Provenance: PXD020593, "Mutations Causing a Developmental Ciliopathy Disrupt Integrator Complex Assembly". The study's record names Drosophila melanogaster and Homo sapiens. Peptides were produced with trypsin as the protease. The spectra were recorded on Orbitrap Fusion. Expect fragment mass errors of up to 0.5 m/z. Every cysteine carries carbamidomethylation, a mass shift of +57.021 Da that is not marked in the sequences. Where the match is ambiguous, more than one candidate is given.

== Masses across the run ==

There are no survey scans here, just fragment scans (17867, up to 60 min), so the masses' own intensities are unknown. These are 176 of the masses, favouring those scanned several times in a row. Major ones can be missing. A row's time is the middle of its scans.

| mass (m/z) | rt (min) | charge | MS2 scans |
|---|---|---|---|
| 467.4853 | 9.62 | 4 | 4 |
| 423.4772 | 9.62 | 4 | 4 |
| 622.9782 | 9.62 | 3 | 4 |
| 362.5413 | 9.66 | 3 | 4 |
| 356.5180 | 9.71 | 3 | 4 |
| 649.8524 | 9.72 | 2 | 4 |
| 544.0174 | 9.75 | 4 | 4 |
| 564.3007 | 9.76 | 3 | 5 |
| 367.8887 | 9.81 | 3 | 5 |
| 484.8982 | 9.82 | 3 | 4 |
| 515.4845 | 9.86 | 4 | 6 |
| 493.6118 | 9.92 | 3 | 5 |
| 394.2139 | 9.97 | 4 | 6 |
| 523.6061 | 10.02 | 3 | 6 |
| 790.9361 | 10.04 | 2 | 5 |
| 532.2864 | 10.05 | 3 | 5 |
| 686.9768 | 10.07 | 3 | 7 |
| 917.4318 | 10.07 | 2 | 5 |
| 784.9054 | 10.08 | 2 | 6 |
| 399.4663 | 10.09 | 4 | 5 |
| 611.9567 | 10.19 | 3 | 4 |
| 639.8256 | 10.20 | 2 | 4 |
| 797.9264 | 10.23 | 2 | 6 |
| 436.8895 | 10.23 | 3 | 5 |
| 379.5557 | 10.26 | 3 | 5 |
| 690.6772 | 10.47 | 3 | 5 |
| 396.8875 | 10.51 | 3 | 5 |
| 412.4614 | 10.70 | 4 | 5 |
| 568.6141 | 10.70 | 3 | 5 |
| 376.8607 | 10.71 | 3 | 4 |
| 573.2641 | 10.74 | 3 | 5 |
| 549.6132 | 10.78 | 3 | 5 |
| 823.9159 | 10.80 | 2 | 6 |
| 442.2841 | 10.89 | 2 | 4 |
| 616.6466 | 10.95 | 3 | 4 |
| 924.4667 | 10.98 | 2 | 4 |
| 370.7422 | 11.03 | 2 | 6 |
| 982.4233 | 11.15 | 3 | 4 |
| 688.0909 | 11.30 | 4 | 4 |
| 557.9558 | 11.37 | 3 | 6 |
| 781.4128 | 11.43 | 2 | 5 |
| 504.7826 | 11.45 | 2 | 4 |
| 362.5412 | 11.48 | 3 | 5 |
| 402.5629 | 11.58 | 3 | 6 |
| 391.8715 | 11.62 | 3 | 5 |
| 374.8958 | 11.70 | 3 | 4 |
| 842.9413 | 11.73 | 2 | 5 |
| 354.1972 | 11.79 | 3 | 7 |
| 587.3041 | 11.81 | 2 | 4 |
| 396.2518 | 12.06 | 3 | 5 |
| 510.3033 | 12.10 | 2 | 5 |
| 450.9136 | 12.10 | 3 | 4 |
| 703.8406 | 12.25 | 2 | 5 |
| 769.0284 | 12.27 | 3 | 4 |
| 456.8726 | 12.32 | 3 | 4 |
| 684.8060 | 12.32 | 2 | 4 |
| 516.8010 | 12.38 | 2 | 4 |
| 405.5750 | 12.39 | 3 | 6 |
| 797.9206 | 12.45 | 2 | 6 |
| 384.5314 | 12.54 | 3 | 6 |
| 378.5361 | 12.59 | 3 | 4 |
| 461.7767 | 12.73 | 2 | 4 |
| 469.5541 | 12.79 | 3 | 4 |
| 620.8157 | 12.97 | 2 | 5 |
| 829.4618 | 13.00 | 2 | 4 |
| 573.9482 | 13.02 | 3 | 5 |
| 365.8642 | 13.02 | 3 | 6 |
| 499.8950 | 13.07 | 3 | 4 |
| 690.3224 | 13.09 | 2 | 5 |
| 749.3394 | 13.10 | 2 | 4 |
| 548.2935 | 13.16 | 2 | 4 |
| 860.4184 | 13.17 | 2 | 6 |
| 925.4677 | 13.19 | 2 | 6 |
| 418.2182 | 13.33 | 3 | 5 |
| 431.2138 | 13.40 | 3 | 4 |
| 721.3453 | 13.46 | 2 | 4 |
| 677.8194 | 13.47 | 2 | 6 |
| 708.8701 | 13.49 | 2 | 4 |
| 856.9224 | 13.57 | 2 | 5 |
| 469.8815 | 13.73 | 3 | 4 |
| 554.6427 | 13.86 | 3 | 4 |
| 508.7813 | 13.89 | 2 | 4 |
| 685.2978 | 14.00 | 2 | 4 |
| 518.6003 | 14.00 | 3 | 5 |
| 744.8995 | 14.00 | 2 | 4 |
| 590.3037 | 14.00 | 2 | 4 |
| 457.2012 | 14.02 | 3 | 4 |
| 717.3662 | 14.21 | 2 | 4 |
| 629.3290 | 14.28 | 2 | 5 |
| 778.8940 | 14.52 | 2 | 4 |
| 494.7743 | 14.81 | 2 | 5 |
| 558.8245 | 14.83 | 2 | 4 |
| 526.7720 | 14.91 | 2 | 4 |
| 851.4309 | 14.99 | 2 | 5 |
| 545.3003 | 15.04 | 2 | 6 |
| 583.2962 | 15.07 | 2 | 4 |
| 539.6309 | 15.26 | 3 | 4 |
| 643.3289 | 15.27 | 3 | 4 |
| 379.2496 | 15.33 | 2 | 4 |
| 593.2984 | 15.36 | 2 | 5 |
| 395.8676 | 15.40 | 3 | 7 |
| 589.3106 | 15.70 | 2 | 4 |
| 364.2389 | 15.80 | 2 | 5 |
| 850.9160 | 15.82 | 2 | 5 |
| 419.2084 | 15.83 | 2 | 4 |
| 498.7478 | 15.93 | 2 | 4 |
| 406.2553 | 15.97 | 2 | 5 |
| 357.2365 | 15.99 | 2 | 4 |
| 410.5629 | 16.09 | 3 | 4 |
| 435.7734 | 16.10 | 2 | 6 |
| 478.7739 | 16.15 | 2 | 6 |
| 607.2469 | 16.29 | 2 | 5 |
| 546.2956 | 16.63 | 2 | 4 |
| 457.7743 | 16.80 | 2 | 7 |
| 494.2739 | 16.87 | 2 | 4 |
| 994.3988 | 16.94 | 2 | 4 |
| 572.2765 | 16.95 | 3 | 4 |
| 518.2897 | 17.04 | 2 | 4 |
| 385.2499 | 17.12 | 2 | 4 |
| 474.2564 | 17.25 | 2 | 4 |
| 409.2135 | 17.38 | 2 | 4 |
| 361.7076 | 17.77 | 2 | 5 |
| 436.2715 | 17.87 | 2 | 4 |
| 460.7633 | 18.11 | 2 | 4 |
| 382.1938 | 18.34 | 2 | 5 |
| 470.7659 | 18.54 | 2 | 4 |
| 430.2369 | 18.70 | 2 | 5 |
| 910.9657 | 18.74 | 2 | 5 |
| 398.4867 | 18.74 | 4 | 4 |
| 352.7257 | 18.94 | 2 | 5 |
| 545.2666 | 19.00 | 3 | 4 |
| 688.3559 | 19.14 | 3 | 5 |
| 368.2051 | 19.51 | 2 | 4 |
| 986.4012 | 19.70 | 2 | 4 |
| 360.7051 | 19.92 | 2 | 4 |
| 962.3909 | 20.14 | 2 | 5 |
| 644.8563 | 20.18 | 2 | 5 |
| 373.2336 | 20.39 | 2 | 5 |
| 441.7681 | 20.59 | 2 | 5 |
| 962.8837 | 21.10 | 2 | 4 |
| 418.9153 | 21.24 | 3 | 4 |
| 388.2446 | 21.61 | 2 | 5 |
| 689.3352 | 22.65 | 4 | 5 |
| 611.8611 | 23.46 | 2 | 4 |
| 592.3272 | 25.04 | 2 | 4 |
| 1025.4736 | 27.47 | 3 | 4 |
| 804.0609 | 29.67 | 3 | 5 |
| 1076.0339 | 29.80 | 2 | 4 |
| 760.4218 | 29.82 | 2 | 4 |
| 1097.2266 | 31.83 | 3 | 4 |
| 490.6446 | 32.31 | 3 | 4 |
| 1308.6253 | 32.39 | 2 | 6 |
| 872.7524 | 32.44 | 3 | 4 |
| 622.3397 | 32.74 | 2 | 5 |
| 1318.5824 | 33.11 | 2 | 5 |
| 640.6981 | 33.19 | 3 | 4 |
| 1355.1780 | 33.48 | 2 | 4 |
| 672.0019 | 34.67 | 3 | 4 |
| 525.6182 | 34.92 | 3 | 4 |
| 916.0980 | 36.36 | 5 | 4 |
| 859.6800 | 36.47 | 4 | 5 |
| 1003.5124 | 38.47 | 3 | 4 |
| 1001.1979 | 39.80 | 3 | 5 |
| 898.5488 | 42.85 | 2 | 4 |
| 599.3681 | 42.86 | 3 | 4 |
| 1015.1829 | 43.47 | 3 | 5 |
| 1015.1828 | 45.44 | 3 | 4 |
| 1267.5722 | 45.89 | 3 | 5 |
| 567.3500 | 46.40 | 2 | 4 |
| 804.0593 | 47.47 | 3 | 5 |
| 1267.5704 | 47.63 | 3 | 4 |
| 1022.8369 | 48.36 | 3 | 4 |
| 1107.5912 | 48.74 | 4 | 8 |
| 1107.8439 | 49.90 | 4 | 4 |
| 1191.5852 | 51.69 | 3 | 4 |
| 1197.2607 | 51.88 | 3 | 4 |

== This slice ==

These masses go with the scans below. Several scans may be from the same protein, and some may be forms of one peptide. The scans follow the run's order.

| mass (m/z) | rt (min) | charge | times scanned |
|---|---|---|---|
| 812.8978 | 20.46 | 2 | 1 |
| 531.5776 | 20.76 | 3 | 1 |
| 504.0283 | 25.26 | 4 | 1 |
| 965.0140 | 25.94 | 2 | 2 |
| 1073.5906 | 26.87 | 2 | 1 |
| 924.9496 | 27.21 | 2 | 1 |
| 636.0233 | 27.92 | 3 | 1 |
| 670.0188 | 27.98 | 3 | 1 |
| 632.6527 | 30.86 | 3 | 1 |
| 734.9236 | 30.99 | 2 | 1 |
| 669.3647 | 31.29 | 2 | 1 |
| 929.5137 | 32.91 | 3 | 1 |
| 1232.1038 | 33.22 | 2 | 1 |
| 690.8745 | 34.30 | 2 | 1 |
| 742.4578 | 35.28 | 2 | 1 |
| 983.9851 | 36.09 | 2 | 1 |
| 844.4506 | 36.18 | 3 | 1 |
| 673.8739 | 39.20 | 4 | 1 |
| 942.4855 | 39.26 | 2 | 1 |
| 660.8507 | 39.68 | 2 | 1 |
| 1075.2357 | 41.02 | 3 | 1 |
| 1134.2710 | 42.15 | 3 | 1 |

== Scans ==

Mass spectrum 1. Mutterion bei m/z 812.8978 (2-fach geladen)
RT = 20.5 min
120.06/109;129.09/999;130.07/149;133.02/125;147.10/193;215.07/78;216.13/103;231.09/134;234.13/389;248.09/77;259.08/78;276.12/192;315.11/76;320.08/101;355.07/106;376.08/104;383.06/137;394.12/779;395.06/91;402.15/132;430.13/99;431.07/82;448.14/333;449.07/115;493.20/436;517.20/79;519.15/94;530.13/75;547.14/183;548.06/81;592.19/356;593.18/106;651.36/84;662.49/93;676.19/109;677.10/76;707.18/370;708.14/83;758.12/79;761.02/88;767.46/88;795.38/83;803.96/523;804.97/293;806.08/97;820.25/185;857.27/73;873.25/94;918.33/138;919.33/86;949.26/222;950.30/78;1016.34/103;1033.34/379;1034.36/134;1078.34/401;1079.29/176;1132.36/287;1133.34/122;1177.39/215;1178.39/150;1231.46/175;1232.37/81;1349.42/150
Assigned peaks:
y1	147.10
y2	234.13
y3	394.12
y4	493.20
y5	592.19
y6	707.18
y7	820.25
y8	949.26
y9	1078.34
y10	1177.39
y12	1349.42
b2	276.12
b4	448.14
b5	547.14
b6	676.19
b8	918.33
b9	1033.34
b9 2+	517.20
b10	1132.36
b11	1231.46
y1-H2O	129.09
y3-H2O	376.08
b2-NH3	259.08
b3-H2O	315.11
b4-H2O	430.13
b5-NH3	530.13
b9-NH3	1016.34
a2	248.09
a5	519.15
p-H2O 2+	803.96
immonium F	120.06
y3 iso1	395.06
b4 iso1	449.07
b5 iso1	548.06
y5 iso1	593.18
y6 iso1	708.14
b8 iso1	919.33
y8 iso1	950.30
b9 iso1	1034.36
y9 iso1	1079.29
b10 iso1	1133.34
y10 iso1	1178.39
b11 iso1	1232.37
Possible peptides: {"KFGDVEEIDVVCSK": "99%"}
Source protein: DNA-binding protein modulo (mod, P13469)

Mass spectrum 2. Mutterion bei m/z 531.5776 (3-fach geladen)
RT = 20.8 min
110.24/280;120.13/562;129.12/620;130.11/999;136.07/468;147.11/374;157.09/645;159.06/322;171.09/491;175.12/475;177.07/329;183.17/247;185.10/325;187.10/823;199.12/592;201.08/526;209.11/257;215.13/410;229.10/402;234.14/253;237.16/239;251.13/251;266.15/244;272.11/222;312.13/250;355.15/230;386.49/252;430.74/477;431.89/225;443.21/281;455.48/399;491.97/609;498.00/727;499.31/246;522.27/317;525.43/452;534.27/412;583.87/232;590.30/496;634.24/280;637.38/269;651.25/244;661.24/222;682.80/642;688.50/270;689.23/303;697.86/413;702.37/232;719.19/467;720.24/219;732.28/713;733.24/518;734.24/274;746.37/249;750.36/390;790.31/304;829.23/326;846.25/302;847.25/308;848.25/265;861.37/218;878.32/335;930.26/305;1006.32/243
Assigned peaks:
y1	175.12
y2	312.13
y3	443.21
y4	590.30
y5	719.19
y8	1006.32
y9 2+	583.87
y10 2+	634.24
y11 2+	682.80
b2	229.10
y5-NH3	702.37
a2	201.08
immonium H	110.24
immonium F	120.13
y5 iso1	720.24
Possible peptides: {"IDPTCSSLEFMHR": "99%"}
Source protein: Splicing factor 3B subunit 3 (Sf3b3, Q9W0M7)

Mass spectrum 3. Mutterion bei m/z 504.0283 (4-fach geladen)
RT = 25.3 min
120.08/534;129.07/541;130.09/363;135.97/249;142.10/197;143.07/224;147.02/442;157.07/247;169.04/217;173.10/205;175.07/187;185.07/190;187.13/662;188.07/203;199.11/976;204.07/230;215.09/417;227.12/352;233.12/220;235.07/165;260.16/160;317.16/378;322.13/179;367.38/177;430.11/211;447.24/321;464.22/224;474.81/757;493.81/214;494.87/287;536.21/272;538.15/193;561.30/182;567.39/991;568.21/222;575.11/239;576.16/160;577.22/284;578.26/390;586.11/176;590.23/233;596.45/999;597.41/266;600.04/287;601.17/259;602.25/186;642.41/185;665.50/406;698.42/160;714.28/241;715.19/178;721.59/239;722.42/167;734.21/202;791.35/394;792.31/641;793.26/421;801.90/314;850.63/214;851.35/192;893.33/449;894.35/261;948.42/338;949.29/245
Assigned peaks:
y1	147.02
y2	260.16
y3	317.16
y4	464.22
y6	714.28
y7	851.35
y8	948.42
y8 2+	474.81
y11 2+	665.50
y13 2+	801.90
y14 2+	850.63
y14 3+	567.39
b2	227.12
y1-H2O	129.07
a2	199.11
y15 3+ or y10 2+	596.45
immonium F	120.08
y8 iso1	949.29
Possible peptides: {"LLSPCLHMLPHLHFGLK": "99%"}
Source protein: Lysine--tRNA ligase (Aats-lys-RC, G7H7Z0)

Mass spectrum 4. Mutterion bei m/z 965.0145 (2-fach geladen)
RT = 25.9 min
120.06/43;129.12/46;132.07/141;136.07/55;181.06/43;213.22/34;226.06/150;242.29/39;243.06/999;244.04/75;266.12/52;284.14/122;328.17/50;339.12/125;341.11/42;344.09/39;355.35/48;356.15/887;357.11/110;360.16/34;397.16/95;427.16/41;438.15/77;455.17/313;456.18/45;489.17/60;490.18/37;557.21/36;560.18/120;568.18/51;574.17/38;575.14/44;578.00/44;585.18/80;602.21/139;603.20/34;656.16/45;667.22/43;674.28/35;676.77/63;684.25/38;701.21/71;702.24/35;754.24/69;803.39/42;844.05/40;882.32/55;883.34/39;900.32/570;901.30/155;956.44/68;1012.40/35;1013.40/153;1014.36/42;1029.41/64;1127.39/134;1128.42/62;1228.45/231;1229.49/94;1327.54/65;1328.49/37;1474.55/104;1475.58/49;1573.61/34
Assigned peaks:
y2	284.14
y3	397.16
y4	560.18
y6	803.39
y7	900.32
y8	1013.40
y9	1127.39
y10	1228.45
y11	1327.54
y12	1474.55
y13	1573.61
y14 2+	844.05
b2	243.06
b3	356.15
b4	455.17
b5	602.21
b6	701.21
b9	1029.41
y2-H2O	266.12
y7-H2O	882.32
b2-NH3	226.06
b3-NH3	339.12
b4-NH3	438.15
b5-NH3	585.18
b6-NH3	684.25
b9-NH3	1012.40
a3	328.17
a4	427.16
a5	574.17
immonium F	120.06
immonium Y	136.07
b3 iso1	357.11
b4 iso1	456.18
b5 iso1	603.20
b6 iso1	702.24
y7 iso1	901.30
y8 iso1	1014.36
y9 iso1	1128.42
y10 iso1	1229.49
y11 iso1	1328.49
y12 iso1	1475.58
Possible peptides: {"NQIVFVTNLPNEYLHK": "99%"}
Source protein: DNA-binding protein modulo (mod, P13469)

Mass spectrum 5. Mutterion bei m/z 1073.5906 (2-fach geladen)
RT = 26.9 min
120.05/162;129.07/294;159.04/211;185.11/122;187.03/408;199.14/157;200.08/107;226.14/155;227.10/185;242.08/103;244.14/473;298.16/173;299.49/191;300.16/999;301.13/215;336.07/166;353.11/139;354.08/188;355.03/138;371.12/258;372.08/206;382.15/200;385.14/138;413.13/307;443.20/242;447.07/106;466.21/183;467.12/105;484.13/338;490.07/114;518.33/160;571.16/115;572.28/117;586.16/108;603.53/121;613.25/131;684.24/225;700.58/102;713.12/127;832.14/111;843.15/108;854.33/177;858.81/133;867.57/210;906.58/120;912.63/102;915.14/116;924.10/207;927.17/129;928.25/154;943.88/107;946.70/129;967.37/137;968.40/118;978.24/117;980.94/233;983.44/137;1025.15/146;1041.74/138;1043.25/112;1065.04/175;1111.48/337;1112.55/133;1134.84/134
Assigned peaks:
y2	244.14
y4	443.20
y5	571.16
y6	684.24
y8	854.33
y9	983.44
y11	1111.48
y17 2+	867.57
y18 2+	924.10
b2	187.03
b3	300.16
b4	413.13
b5	484.13
y3-H2O	354.08
b5-H2O	466.21
b6-H2O	613.25
a2	159.04
a4	385.14
immonium F	120.05
y11 iso1	1112.55
Possible peptides: {"SVLIAFDTSTGAEAVLQAKPK": "99%"}
Source protein: DNA-binding protein modulo (mod, P13469)

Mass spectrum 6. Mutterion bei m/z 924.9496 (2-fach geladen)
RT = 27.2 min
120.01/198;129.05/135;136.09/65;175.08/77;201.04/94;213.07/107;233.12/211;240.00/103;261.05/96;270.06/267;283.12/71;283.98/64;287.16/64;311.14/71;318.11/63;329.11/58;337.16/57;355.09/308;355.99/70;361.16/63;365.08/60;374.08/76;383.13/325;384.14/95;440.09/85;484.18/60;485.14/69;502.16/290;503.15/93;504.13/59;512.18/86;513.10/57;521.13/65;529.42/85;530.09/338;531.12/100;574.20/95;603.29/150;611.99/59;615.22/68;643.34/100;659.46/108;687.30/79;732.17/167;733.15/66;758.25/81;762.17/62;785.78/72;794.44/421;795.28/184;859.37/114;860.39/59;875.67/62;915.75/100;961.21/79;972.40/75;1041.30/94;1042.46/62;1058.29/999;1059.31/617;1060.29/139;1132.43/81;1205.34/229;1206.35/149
Assigned peaks:
y1	175.08
y2	361.16
y4	574.20
y5	687.30
y6	758.25
y9	1132.43
b3	329.11
b5	529.42
b2-H2O	240.00
b3-H2O	311.14
b4-H2O	440.09
b5-NH3	512.18
y7 or b8-H2O	859.37
p-H2O 2+	915.75
Possible peptides: {"EQAEATSCLTALNVWR": "90%"}
Source protein: General transcription factor IIH subunit 4 (mrn, Q9VUR1)

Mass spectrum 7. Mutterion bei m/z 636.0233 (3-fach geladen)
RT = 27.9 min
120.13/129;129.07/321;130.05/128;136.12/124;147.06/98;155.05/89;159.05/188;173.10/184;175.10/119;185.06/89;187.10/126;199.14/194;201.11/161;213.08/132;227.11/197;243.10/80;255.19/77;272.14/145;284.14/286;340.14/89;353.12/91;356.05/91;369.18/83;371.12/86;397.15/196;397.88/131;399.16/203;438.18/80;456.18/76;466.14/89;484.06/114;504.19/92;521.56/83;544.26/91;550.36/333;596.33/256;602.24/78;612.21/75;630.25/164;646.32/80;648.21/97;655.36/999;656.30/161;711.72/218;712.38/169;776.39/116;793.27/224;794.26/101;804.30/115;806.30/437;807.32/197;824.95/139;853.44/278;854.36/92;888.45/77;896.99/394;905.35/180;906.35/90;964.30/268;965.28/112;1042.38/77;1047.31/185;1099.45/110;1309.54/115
Assigned peaks:
y1	175.10
y5	602.24
y7	806.30
y8	905.35
y9	1042.38
y9 2+	521.56
y10	1099.45
y12	1309.54
y12 2+	655.36
y13 2+	711.72
y14 2+	776.39
y15 2+	824.95
y16 2+	853.44
y17 2+	896.99
b2	201.11
b5	484.06
y12-H2O 2+	646.32
b5-H2O	466.14
a2	173.10
a5	456.18
y10 2+ or y15 3+	550.36
p-H2O 3+	630.25
immonium F	120.13
y8 iso1	906.35
Possible peptides: {"ISGPELPLGHVGFSLVQR": "99%"}
Source protein: Vesicle-fusing ATPase 2 (Nsf2, P54351)

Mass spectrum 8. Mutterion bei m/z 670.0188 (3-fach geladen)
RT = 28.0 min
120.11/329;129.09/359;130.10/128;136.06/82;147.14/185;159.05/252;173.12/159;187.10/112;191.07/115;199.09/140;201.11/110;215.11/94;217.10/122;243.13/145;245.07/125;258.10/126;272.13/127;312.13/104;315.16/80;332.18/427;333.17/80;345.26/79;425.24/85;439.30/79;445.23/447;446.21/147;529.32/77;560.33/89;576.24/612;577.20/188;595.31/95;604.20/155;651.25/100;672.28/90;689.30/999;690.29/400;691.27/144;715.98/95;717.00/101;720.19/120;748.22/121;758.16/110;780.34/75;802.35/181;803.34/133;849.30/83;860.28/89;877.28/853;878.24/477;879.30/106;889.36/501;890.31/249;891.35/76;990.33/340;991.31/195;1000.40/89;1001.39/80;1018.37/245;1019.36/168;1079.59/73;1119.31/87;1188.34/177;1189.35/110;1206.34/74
Assigned peaks:
y1	147.14
y3	332.18
y4	445.23
y5	576.24
y6	689.30
y6 2+	345.26
y7	802.35
y8	889.36
y9	1018.37
b4 2+	245.07
b5	604.20
b7	748.22
b8	877.28
b8 2+	439.30
b9	990.33
b10	1119.31
b10 2+	560.33
b11	1206.34
b13 2+	717.00
y1-H2O	129.09
y2-NH3	258.10
y6-NH3	672.28
b8-NH3	860.28
a8	849.30
immonium F	120.11
y4 iso1	446.21
y5 iso1	577.20
y6 iso1	690.29
b8 iso1	878.24
y8 iso1	890.31
b9 iso1	991.31
y9 iso1	1019.36
Possible peptides: {"KVFNDSGEIESIIMLGQK": "99%"}
Source protein: DNA-binding protein modulo (mod, P13469)

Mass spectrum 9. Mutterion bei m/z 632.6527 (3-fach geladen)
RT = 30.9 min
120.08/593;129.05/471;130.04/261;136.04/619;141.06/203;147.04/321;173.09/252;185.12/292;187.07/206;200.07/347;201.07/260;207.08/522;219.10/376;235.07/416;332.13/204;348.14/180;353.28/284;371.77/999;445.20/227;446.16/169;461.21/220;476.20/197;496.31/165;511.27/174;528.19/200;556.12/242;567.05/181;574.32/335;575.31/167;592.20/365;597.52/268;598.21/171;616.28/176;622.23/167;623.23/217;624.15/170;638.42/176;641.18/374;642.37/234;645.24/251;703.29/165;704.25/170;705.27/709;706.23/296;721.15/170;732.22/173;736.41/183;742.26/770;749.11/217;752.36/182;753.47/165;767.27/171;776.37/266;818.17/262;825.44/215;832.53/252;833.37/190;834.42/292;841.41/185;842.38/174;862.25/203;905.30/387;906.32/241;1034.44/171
Against scan 8, this peptide measures about 112.10 Da lighter. Recurring here: scan 8's y1, y3 and y4.
Assigned peaks:
y1	147.04
y3	332.13
y4	445.20
y5	592.20
y6	705.27
y6 2+	353.28
y8	905.30
y9	1034.44
y10 2+	574.32
y15 2+	825.44
b4	476.20
b7	749.11
b8	862.25
b9 2+	496.31
y1-H2O	129.05
b7-NH3	732.22
a2	219.10
immonium F	120.08
y6 iso1	706.23
y8 iso1	906.32
Possible peptides: {"VFNDSGEIESIIM[Oxidation]LGQK": "99%"}
Source protein: DNA-binding protein modulo (mod, P13469)

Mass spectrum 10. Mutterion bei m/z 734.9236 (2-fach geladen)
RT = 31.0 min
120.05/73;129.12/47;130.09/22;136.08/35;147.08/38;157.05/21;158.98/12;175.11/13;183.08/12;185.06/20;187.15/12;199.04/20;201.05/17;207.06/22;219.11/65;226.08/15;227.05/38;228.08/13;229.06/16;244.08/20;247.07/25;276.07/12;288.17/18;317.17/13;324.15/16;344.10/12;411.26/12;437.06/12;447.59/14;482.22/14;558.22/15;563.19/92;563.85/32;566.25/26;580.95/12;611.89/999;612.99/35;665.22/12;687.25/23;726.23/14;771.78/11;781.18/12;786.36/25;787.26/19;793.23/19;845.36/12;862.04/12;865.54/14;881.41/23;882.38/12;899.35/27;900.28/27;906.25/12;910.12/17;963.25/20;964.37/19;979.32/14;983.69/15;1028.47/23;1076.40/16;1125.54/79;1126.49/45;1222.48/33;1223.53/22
Assigned peaks:
y1	147.08
y6	687.25
y7	786.36
y8	899.35
y9	1028.47
y10	1125.54
y10 2+	563.19
y11	1222.48
y11 2+	611.89
b2	247.07
y1-H2O	129.12
y8-H2O	881.41
a2	219.11
immonium F	120.05
y10 iso1	1126.49
y11 iso1	1223.53
Possible peptides: {"VFPPELVEQLGIK": "99%"}
Source protein: Vesicle-fusing ATPase 2 (Nsf2, P54351)

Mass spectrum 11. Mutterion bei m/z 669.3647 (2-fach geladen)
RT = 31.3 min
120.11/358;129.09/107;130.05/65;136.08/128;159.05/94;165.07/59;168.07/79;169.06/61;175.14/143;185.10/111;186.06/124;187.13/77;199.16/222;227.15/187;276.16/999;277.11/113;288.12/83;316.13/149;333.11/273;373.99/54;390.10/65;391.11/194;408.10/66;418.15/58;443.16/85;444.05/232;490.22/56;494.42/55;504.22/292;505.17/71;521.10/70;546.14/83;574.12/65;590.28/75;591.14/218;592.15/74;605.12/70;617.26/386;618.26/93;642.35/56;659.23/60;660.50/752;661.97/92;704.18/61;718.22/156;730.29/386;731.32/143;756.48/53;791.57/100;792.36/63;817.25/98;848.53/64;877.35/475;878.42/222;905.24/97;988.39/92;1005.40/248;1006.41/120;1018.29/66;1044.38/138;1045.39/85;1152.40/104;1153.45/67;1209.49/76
Assigned peaks:
y1	175.14
y2	276.16
y3	391.11
y4	504.22
y5	617.26
y6	730.29
y7	877.35
y8	1005.40
y9	1152.40
y10	1209.49
b2	186.06
b3	333.11
y3-NH3	373.99
y8-NH3	988.39
b2-H2O	168.07
b3-NH3	316.13
b4-H2O	443.16
b4-NH3	444.05
b5-H2O	590.28
b5-NH3	591.14
b6-NH3	704.18
b7-NH3	817.25
b9-H2O	1044.38
p-H2O 2+	660.50
immonium F	120.11
y4 iso1	505.17
b5-NH3 iso1	592.15
y5 iso1	618.26
y6 iso1	731.32
y7 iso1	878.42
y8 iso1	1006.41
b9-H2O iso1	1045.39
y9 iso1	1153.45
Possible peptides: {"QGFQFLLLDTR": "99%"}
Source protein: General transcription factor IIH subunit 4 (mrn, Q9VUR1)

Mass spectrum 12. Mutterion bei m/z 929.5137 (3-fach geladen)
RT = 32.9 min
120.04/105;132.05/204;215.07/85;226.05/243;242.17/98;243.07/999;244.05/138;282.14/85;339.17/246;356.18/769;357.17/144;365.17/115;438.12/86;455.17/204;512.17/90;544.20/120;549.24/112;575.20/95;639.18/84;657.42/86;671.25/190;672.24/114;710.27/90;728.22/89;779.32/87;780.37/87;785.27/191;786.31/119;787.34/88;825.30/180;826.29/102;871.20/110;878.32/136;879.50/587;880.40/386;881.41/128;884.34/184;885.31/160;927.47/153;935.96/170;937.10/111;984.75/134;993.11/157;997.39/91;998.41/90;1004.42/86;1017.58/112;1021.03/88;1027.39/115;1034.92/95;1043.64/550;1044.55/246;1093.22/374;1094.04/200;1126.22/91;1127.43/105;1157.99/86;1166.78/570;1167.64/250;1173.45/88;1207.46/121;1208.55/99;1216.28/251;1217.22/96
Relative to scan 4, this peptide measures about 857.50 Da heavier. The peaks in common include that scan's b2, b3 and b4.
Assigned peaks:
y3	365.17
y5	549.24
y15 2+	879.50
y16 2+	935.96
y17 2+	993.11
y18 2+	1043.64
y19 2+	1093.22
y20 2+	1166.78
y21 2+	1216.28
b2	243.07
b3	356.18
b4	455.17
b2-NH3	226.05
b3-NH3	339.17
b4-NH3	438.12
a2	215.07
y9 or b17-H2O 2+	1004.42
immonium F	120.04
b3 iso1	357.17
Possible peptides: {"NQIVFVTNLPNEYLHKDLVALFAK": "99%"}
Source protein: DNA-binding protein modulo (mod, P13469)

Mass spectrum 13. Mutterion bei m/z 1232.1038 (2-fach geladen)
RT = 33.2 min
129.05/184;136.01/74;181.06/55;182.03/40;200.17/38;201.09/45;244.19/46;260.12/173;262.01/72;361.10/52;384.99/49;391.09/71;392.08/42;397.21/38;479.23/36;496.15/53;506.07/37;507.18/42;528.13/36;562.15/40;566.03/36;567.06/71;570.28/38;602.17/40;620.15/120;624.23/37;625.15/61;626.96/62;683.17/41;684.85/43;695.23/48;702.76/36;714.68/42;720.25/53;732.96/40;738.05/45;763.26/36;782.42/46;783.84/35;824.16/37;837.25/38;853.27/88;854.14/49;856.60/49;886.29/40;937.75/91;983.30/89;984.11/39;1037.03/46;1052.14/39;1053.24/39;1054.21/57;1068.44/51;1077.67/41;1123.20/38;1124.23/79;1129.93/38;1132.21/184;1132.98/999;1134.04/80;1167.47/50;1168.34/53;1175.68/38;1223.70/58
Assigned peaks:
y2	260.12
y3	391.09
y4	506.07
y5	620.15
y8	983.30
y20 2+	1132.98
b7	695.23
y5-H2O	602.17
immonium Y	136.01
y8 iso1	984.11
Possible peptides: {"KAPPTAEELDAELDSYINDMKI": "99%"}
Source protein: LD24793p (Ref1, Q9V3E7)

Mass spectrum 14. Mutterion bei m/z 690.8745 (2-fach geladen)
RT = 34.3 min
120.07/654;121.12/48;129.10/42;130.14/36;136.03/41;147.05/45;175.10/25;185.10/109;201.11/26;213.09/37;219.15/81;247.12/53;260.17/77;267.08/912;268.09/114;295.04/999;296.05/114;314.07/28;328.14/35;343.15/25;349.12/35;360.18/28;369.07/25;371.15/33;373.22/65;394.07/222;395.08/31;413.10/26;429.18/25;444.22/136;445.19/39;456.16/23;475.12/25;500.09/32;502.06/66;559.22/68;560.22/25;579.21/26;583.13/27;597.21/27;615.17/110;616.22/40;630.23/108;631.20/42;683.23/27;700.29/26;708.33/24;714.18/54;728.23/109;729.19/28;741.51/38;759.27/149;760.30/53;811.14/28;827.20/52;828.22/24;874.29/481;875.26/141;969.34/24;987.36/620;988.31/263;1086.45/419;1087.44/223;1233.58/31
Assigned peaks:
y1	147.05
y2	260.17
y3	373.22
y4	444.22
y5	559.22
y6	630.23
y7	759.27
y8	874.29
y9	987.36
y10	1086.45
y11	1233.58
b2	295.04
b3	394.07
y9-H2O	969.34
a2	267.08
b3 iso1	395.08
y4 iso1	445.19
y5 iso1	560.22
y6 iso1	631.20
y7 iso1	760.30
y8 iso1	875.26
y9 iso1	988.31
y10 iso1	1087.44
Possible peptides: {"FFVLDEADALLK": "99%"}
Source protein: ATP-dependent RNA helicase Ddx1 (Ddx1, Q9VNV3)

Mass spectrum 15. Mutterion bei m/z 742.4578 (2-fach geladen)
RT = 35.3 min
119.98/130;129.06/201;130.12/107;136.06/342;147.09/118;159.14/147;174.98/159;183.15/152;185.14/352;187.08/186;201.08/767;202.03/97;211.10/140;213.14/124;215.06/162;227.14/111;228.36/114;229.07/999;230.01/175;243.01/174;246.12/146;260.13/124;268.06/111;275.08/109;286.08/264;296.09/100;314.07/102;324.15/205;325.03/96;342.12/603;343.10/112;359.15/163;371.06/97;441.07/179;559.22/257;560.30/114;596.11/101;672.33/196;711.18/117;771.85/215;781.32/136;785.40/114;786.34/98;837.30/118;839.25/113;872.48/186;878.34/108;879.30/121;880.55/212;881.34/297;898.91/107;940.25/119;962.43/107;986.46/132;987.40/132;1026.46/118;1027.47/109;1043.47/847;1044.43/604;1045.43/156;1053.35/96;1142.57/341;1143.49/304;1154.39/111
Assigned peaks:
y1	147.09
y2	246.12
y3	359.15
y5	559.22
y6	672.33
y7	785.40
y8	872.48
y9	986.46
y10	1043.47
y11	1142.57
b2	229.07
b3	342.12
b4	441.07
y1-H2O	129.06
y10-NH3	1026.46
b3-H2O	324.15
a2	201.08
a3	314.07
y5 iso1	560.30
y10 iso1	1044.43
y11 iso1	1143.49
Possible peptides: {"EVLVGNSIISLLVK": "99%"}
Source protein: DNA mismatch repair protein spellchecker 1 (spel1, P43248)

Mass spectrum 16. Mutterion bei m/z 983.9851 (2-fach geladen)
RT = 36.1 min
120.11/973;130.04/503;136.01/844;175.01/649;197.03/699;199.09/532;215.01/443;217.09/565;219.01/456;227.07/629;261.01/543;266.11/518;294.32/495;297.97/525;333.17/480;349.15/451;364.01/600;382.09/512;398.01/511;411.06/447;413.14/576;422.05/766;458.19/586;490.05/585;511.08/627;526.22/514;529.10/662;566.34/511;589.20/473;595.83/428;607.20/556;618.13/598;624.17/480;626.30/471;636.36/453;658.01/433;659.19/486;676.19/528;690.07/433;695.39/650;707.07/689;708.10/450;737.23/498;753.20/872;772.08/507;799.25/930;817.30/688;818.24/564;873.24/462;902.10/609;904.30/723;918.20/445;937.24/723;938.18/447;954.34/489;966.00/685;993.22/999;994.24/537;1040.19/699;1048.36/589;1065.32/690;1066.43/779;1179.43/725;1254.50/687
Assigned peaks:
y6	707.07
y8	937.24
y9	1065.32
b2	219.01
b3	382.09
b4	529.10
b5	676.19
b7	902.10
immonium F	120.11
immonium Y	136.01
y8 iso1	938.18
Possible peptides: {"SMYFFLLQTEQGDIFK": "99%"}
Source protein: Splicing factor 3B subunit 3 (Sf3b3, Q9W0M7)

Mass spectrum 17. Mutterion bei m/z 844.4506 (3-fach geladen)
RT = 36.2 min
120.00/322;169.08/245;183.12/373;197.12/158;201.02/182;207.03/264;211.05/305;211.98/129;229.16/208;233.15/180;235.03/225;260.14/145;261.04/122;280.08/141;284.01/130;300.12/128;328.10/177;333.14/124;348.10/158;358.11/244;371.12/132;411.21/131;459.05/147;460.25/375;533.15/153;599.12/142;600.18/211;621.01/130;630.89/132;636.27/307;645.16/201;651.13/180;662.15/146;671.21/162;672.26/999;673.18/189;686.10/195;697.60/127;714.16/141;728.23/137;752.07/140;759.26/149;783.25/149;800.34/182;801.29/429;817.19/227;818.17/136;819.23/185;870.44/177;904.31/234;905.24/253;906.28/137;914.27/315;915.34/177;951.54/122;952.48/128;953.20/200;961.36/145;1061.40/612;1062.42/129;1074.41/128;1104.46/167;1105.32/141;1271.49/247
Assigned peaks:
y2	260.14
y4	460.25
y6	672.26
y7	801.29
y8	914.27
y9	1061.40
y11	1271.49
y11 2+	636.27
b2	235.03
b3	348.10
b5	533.15
b6	662.15
b9	961.36
b12 2+	630.89
y7-H2O	783.25
b6-NH3	645.16
b15-H2O 2+	800.34
a2	207.03
immonium F	120.00
y6 iso1	673.18
y8 iso1	915.34
y9 iso1	1062.42
Possible peptides: {"SFLANESIVNNAPIFIEPN[Deamidated]SLLK": "95%"}
Source protein: DNA-binding protein modulo (mod, P13469)

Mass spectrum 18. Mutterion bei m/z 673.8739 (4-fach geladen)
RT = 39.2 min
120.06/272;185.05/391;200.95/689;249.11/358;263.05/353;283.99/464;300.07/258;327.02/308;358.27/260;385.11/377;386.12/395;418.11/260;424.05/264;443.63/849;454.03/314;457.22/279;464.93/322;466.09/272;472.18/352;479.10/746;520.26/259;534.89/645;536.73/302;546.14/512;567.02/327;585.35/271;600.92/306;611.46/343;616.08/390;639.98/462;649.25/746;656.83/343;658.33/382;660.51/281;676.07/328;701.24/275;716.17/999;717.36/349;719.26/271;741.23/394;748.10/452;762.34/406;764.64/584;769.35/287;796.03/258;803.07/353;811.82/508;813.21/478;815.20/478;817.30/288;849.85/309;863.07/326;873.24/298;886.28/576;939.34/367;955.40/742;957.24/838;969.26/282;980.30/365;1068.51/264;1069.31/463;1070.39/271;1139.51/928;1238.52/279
Assigned peaks:
y7	741.23
y9	955.40
y10	1068.51
y11	1139.51
y12	1238.52
y13 2+	676.07
y16 2+	811.82
b6	716.17
b7	815.20
b8	886.28
b8 2+	443.63
b9	957.24
b9 2+	479.10
b16 2+	813.21
b21 2+	1069.31
y4-H2O	424.05
a4	457.22
b14-NH3 2+ or b14-H2O 2+	719.26
y19 2+ or b9-H2O	939.34
b6 iso1	717.36
Possible peptides: {"KIQDCAVAALAEALVALDVSVIHSAK": "99%"}
Source protein: Telomere-associated protein RIF1 (Rif1, Q9XZ34)

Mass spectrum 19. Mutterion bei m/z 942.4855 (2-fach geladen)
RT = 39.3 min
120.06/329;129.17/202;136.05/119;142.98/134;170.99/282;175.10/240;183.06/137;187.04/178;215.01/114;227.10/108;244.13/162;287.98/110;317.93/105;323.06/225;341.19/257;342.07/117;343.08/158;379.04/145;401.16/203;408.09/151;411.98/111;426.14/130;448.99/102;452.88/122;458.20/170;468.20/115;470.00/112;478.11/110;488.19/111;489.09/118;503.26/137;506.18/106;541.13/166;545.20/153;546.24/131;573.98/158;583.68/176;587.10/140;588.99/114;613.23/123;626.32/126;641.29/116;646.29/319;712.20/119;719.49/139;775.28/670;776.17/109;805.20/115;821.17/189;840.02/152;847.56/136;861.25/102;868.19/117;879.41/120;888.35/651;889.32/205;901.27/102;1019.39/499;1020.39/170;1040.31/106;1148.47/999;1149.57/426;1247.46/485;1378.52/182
Assigned peaks:
y1	175.10
y2	287.98
y3	401.16
y4	458.20
y5	545.20
y6	646.29
y7	775.28
y8	888.35
y9	1019.39
y10	1148.47
y11	1247.46
y12	1378.52
b2	170.99
b5	506.18
b5-H2O	488.19
a2	142.98
a5	478.11
immonium F	120.06
y7 iso1	776.17
y8 iso1	889.32
y9 iso1	1020.39
y10 iso1	1149.57
Possible peptides: {"GLSTFMVEMIETSGIIR": "99%"}
Source protein: DNA mismatch repair protein spellchecker 1 (spel1, P43248)

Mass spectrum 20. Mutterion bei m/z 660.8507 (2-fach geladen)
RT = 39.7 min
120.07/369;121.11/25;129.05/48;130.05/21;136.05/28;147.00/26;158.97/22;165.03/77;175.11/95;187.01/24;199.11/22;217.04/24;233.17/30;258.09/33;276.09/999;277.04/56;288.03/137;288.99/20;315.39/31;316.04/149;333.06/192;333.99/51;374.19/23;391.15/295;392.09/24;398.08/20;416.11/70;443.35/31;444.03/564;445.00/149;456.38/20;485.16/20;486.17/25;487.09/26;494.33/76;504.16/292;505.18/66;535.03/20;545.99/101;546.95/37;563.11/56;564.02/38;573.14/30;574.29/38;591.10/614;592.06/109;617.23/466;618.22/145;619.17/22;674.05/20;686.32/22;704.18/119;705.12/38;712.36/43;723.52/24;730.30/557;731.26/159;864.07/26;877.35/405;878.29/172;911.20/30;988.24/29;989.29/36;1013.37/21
Against scan 11, this peptide measures about 17.03 Da lighter. Recurring here: that scan's y1, y2, y3, y4, y5, y6 and y7. Shifted by that mass: that scan's b3 to 316.04.
Assigned peaks:
y1	175.11
y2	276.09
y3	391.15
y4	504.16
y5	617.23
y6	730.30
y7	877.35
b3	316.04
b4	444.03
b5	591.10
b6	704.18
y2-H2O	258.09
y4-H2O	486.17
y4-NH3	487.09
y6-H2O	712.36
b5-H2O	573.14
a3	288.03
a4	416.11
a5	563.11
immonium F	120.07
y3 iso1	392.09
b4 iso1	445.00
y4 iso1	505.18
b5 iso1	592.06
y5 iso1	618.22
b6 iso1	705.12
y6 iso1	731.26
y7 iso1	878.29
Possible peptides: {"[Gln->pyro-Glu]-QGFQFLLLDTR": "99%"}
Source protein: General transcription factor IIH subunit 4 (mrn, Q9VUR1)

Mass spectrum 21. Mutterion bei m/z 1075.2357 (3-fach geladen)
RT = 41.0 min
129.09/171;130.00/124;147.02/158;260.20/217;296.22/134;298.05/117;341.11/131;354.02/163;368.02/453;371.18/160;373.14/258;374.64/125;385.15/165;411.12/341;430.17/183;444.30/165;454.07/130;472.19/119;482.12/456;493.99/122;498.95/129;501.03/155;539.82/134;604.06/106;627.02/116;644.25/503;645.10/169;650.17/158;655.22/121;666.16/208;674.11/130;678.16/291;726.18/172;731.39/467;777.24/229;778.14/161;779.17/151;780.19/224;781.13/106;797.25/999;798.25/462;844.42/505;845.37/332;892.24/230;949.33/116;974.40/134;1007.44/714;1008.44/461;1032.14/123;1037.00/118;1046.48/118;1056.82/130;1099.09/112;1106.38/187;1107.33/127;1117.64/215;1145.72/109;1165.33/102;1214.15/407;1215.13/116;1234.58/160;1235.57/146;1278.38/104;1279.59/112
Assigned peaks:
y1	147.02
y2	260.20
y3	373.14
y4	444.30
y6	644.25
y7	731.39
y8	844.42
y9	1007.44
y10	1106.38
y11	1234.58
y23 2+	1214.15
b5	430.17
b7	655.22
b8	726.18
b9	797.25
b14	1278.38
b9-NH3	780.19
b11-NH3	974.40
y6 iso1	645.10
b9-NH3 iso1	781.13
b9 iso1	798.25
y8 iso1	845.37
y9 iso1	1008.44
y10 iso1	1107.33
y11 iso1	1235.57
Possible peptides: {"LGGAMPQAAPPTDAPVVDTAEQVYISSLALLK": "99%"}
Source protein: 26S proteasome non-ATPase regulatory subunit 14 (Rpn11, Q9V3H2)

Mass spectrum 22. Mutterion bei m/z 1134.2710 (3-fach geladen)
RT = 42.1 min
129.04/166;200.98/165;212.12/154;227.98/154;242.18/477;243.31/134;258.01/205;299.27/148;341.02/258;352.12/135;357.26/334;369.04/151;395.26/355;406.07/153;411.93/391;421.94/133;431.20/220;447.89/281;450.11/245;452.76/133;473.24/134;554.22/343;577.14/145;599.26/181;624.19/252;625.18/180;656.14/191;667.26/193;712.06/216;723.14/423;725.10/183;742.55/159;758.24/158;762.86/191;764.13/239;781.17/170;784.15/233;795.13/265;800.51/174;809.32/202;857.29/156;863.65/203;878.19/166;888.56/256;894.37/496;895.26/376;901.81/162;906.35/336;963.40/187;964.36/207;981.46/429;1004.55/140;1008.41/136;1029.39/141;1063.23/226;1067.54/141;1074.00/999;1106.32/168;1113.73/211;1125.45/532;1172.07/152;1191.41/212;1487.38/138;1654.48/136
Assigned peaks:
y3	395.26
y5	624.19
y6	723.14
y8	964.36
y12 2+	712.06
b2	242.18
b3	341.02
b4	411.93
b7	781.17
b8	894.37
b9	981.46
y1-H2O	129.04
b9-H2O	963.40
Possible peptides: {"IQVAIQQLSTAGNNVDINVEDLTQLVTQFTK": "90%"}
Source protein: DNA mismatch repair protein spellchecker 1 (spel1, P43248)

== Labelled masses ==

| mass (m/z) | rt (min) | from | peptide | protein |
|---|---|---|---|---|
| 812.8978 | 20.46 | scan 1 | KFGDVEEIDVVCSK | mod |
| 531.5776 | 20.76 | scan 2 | IDPTCSSLEFMHR | Sf3b3 |
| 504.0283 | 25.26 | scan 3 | LLSPCLHMLPHLHFGLK | Aats-lys-RC |
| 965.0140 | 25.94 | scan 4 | NQIVFVTNLPNEYLHK | mod |
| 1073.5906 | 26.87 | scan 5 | SVLIAFDTSTGAEAVLQAKPK | mod |
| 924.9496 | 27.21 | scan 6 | EQAEATSCLTALNVWR | mrn |
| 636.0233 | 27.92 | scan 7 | ISGPELPLGHVGFSLVQR | Nsf2 |
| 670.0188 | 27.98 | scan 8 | KVFNDSGEIESIIMLGQK | mod |
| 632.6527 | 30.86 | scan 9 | VFNDSGEIESIIM[Oxidation]LGQK | mod |
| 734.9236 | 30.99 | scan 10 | VFPPELVEQLGIK | Nsf2 |
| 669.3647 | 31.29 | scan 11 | QGFQFLLLDTR | mrn |
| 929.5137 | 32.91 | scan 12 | NQIVFVTNLPNEYLHKDLVALFAK | mod |
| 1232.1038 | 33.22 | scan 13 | KAPPTAEELDAELDSYINDMKI | Ref1 |
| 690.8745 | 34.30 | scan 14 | FFVLDEADALLK | Ddx1 |
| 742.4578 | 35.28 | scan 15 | EVLVGNSIISLLVK | spel1 |
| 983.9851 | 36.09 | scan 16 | SMYFFLLQTEQGDIFK | Sf3b3 |
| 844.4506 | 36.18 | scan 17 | SFLANESIVNNAPIFIEPN[Deamidated]SLLK | mod |
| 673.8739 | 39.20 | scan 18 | KIQDCAVAALAEALVALDVSVIHSAK | Rif1 |
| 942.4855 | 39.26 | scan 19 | GLSTFMVEMIETSGIIR | spel1 |
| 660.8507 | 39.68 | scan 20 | [Gln->pyro-Glu]-QGFQFLLLDTR | mrn |
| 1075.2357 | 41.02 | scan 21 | LGGAMPQAAPPTDAPVVDTAEQVYISSLALLK | Rpn11 |
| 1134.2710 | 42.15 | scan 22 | IQVAIQQLSTAGNNVDINVEDLTQLVTQFTK | spel1 |

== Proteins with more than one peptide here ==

- Scans 1, 4, 5, 8, 9, 12 and 17: 7 peptides of DNA-binding protein modulo (mod, P13469). These scans cover residues 174-197, 215-235, 364-377, 438-455 and 469-491 of its 542 residues.
- Scans 2 and 16: 2 peptides of Splicing factor 3B subunit 3 (Sf3b3, Q9W0M7). These scans cover residues 297-312 and 940-952 of its 1227 residues.
- Scans 6, 11 and 20: 2 peptides of General transcription factor IIH subunit 4 (mrn, Q9VUR1). These scans cover residues 101-116 and 222-232 of its 499 residues.
- Scans 7 and 10: 2 peptides of Vesicle-fusing ATPase 2 (Nsf2, P54351). These scans cover residues 56-73 and 244-256 of its 752 residues.
- Scans 15, 19 and 22: 3 peptides of DNA mismatch repair protein spellchecker 1 (spel1, P43248). These scans cover residues 140-153, 719-735 and 868-898 of its 917 residues.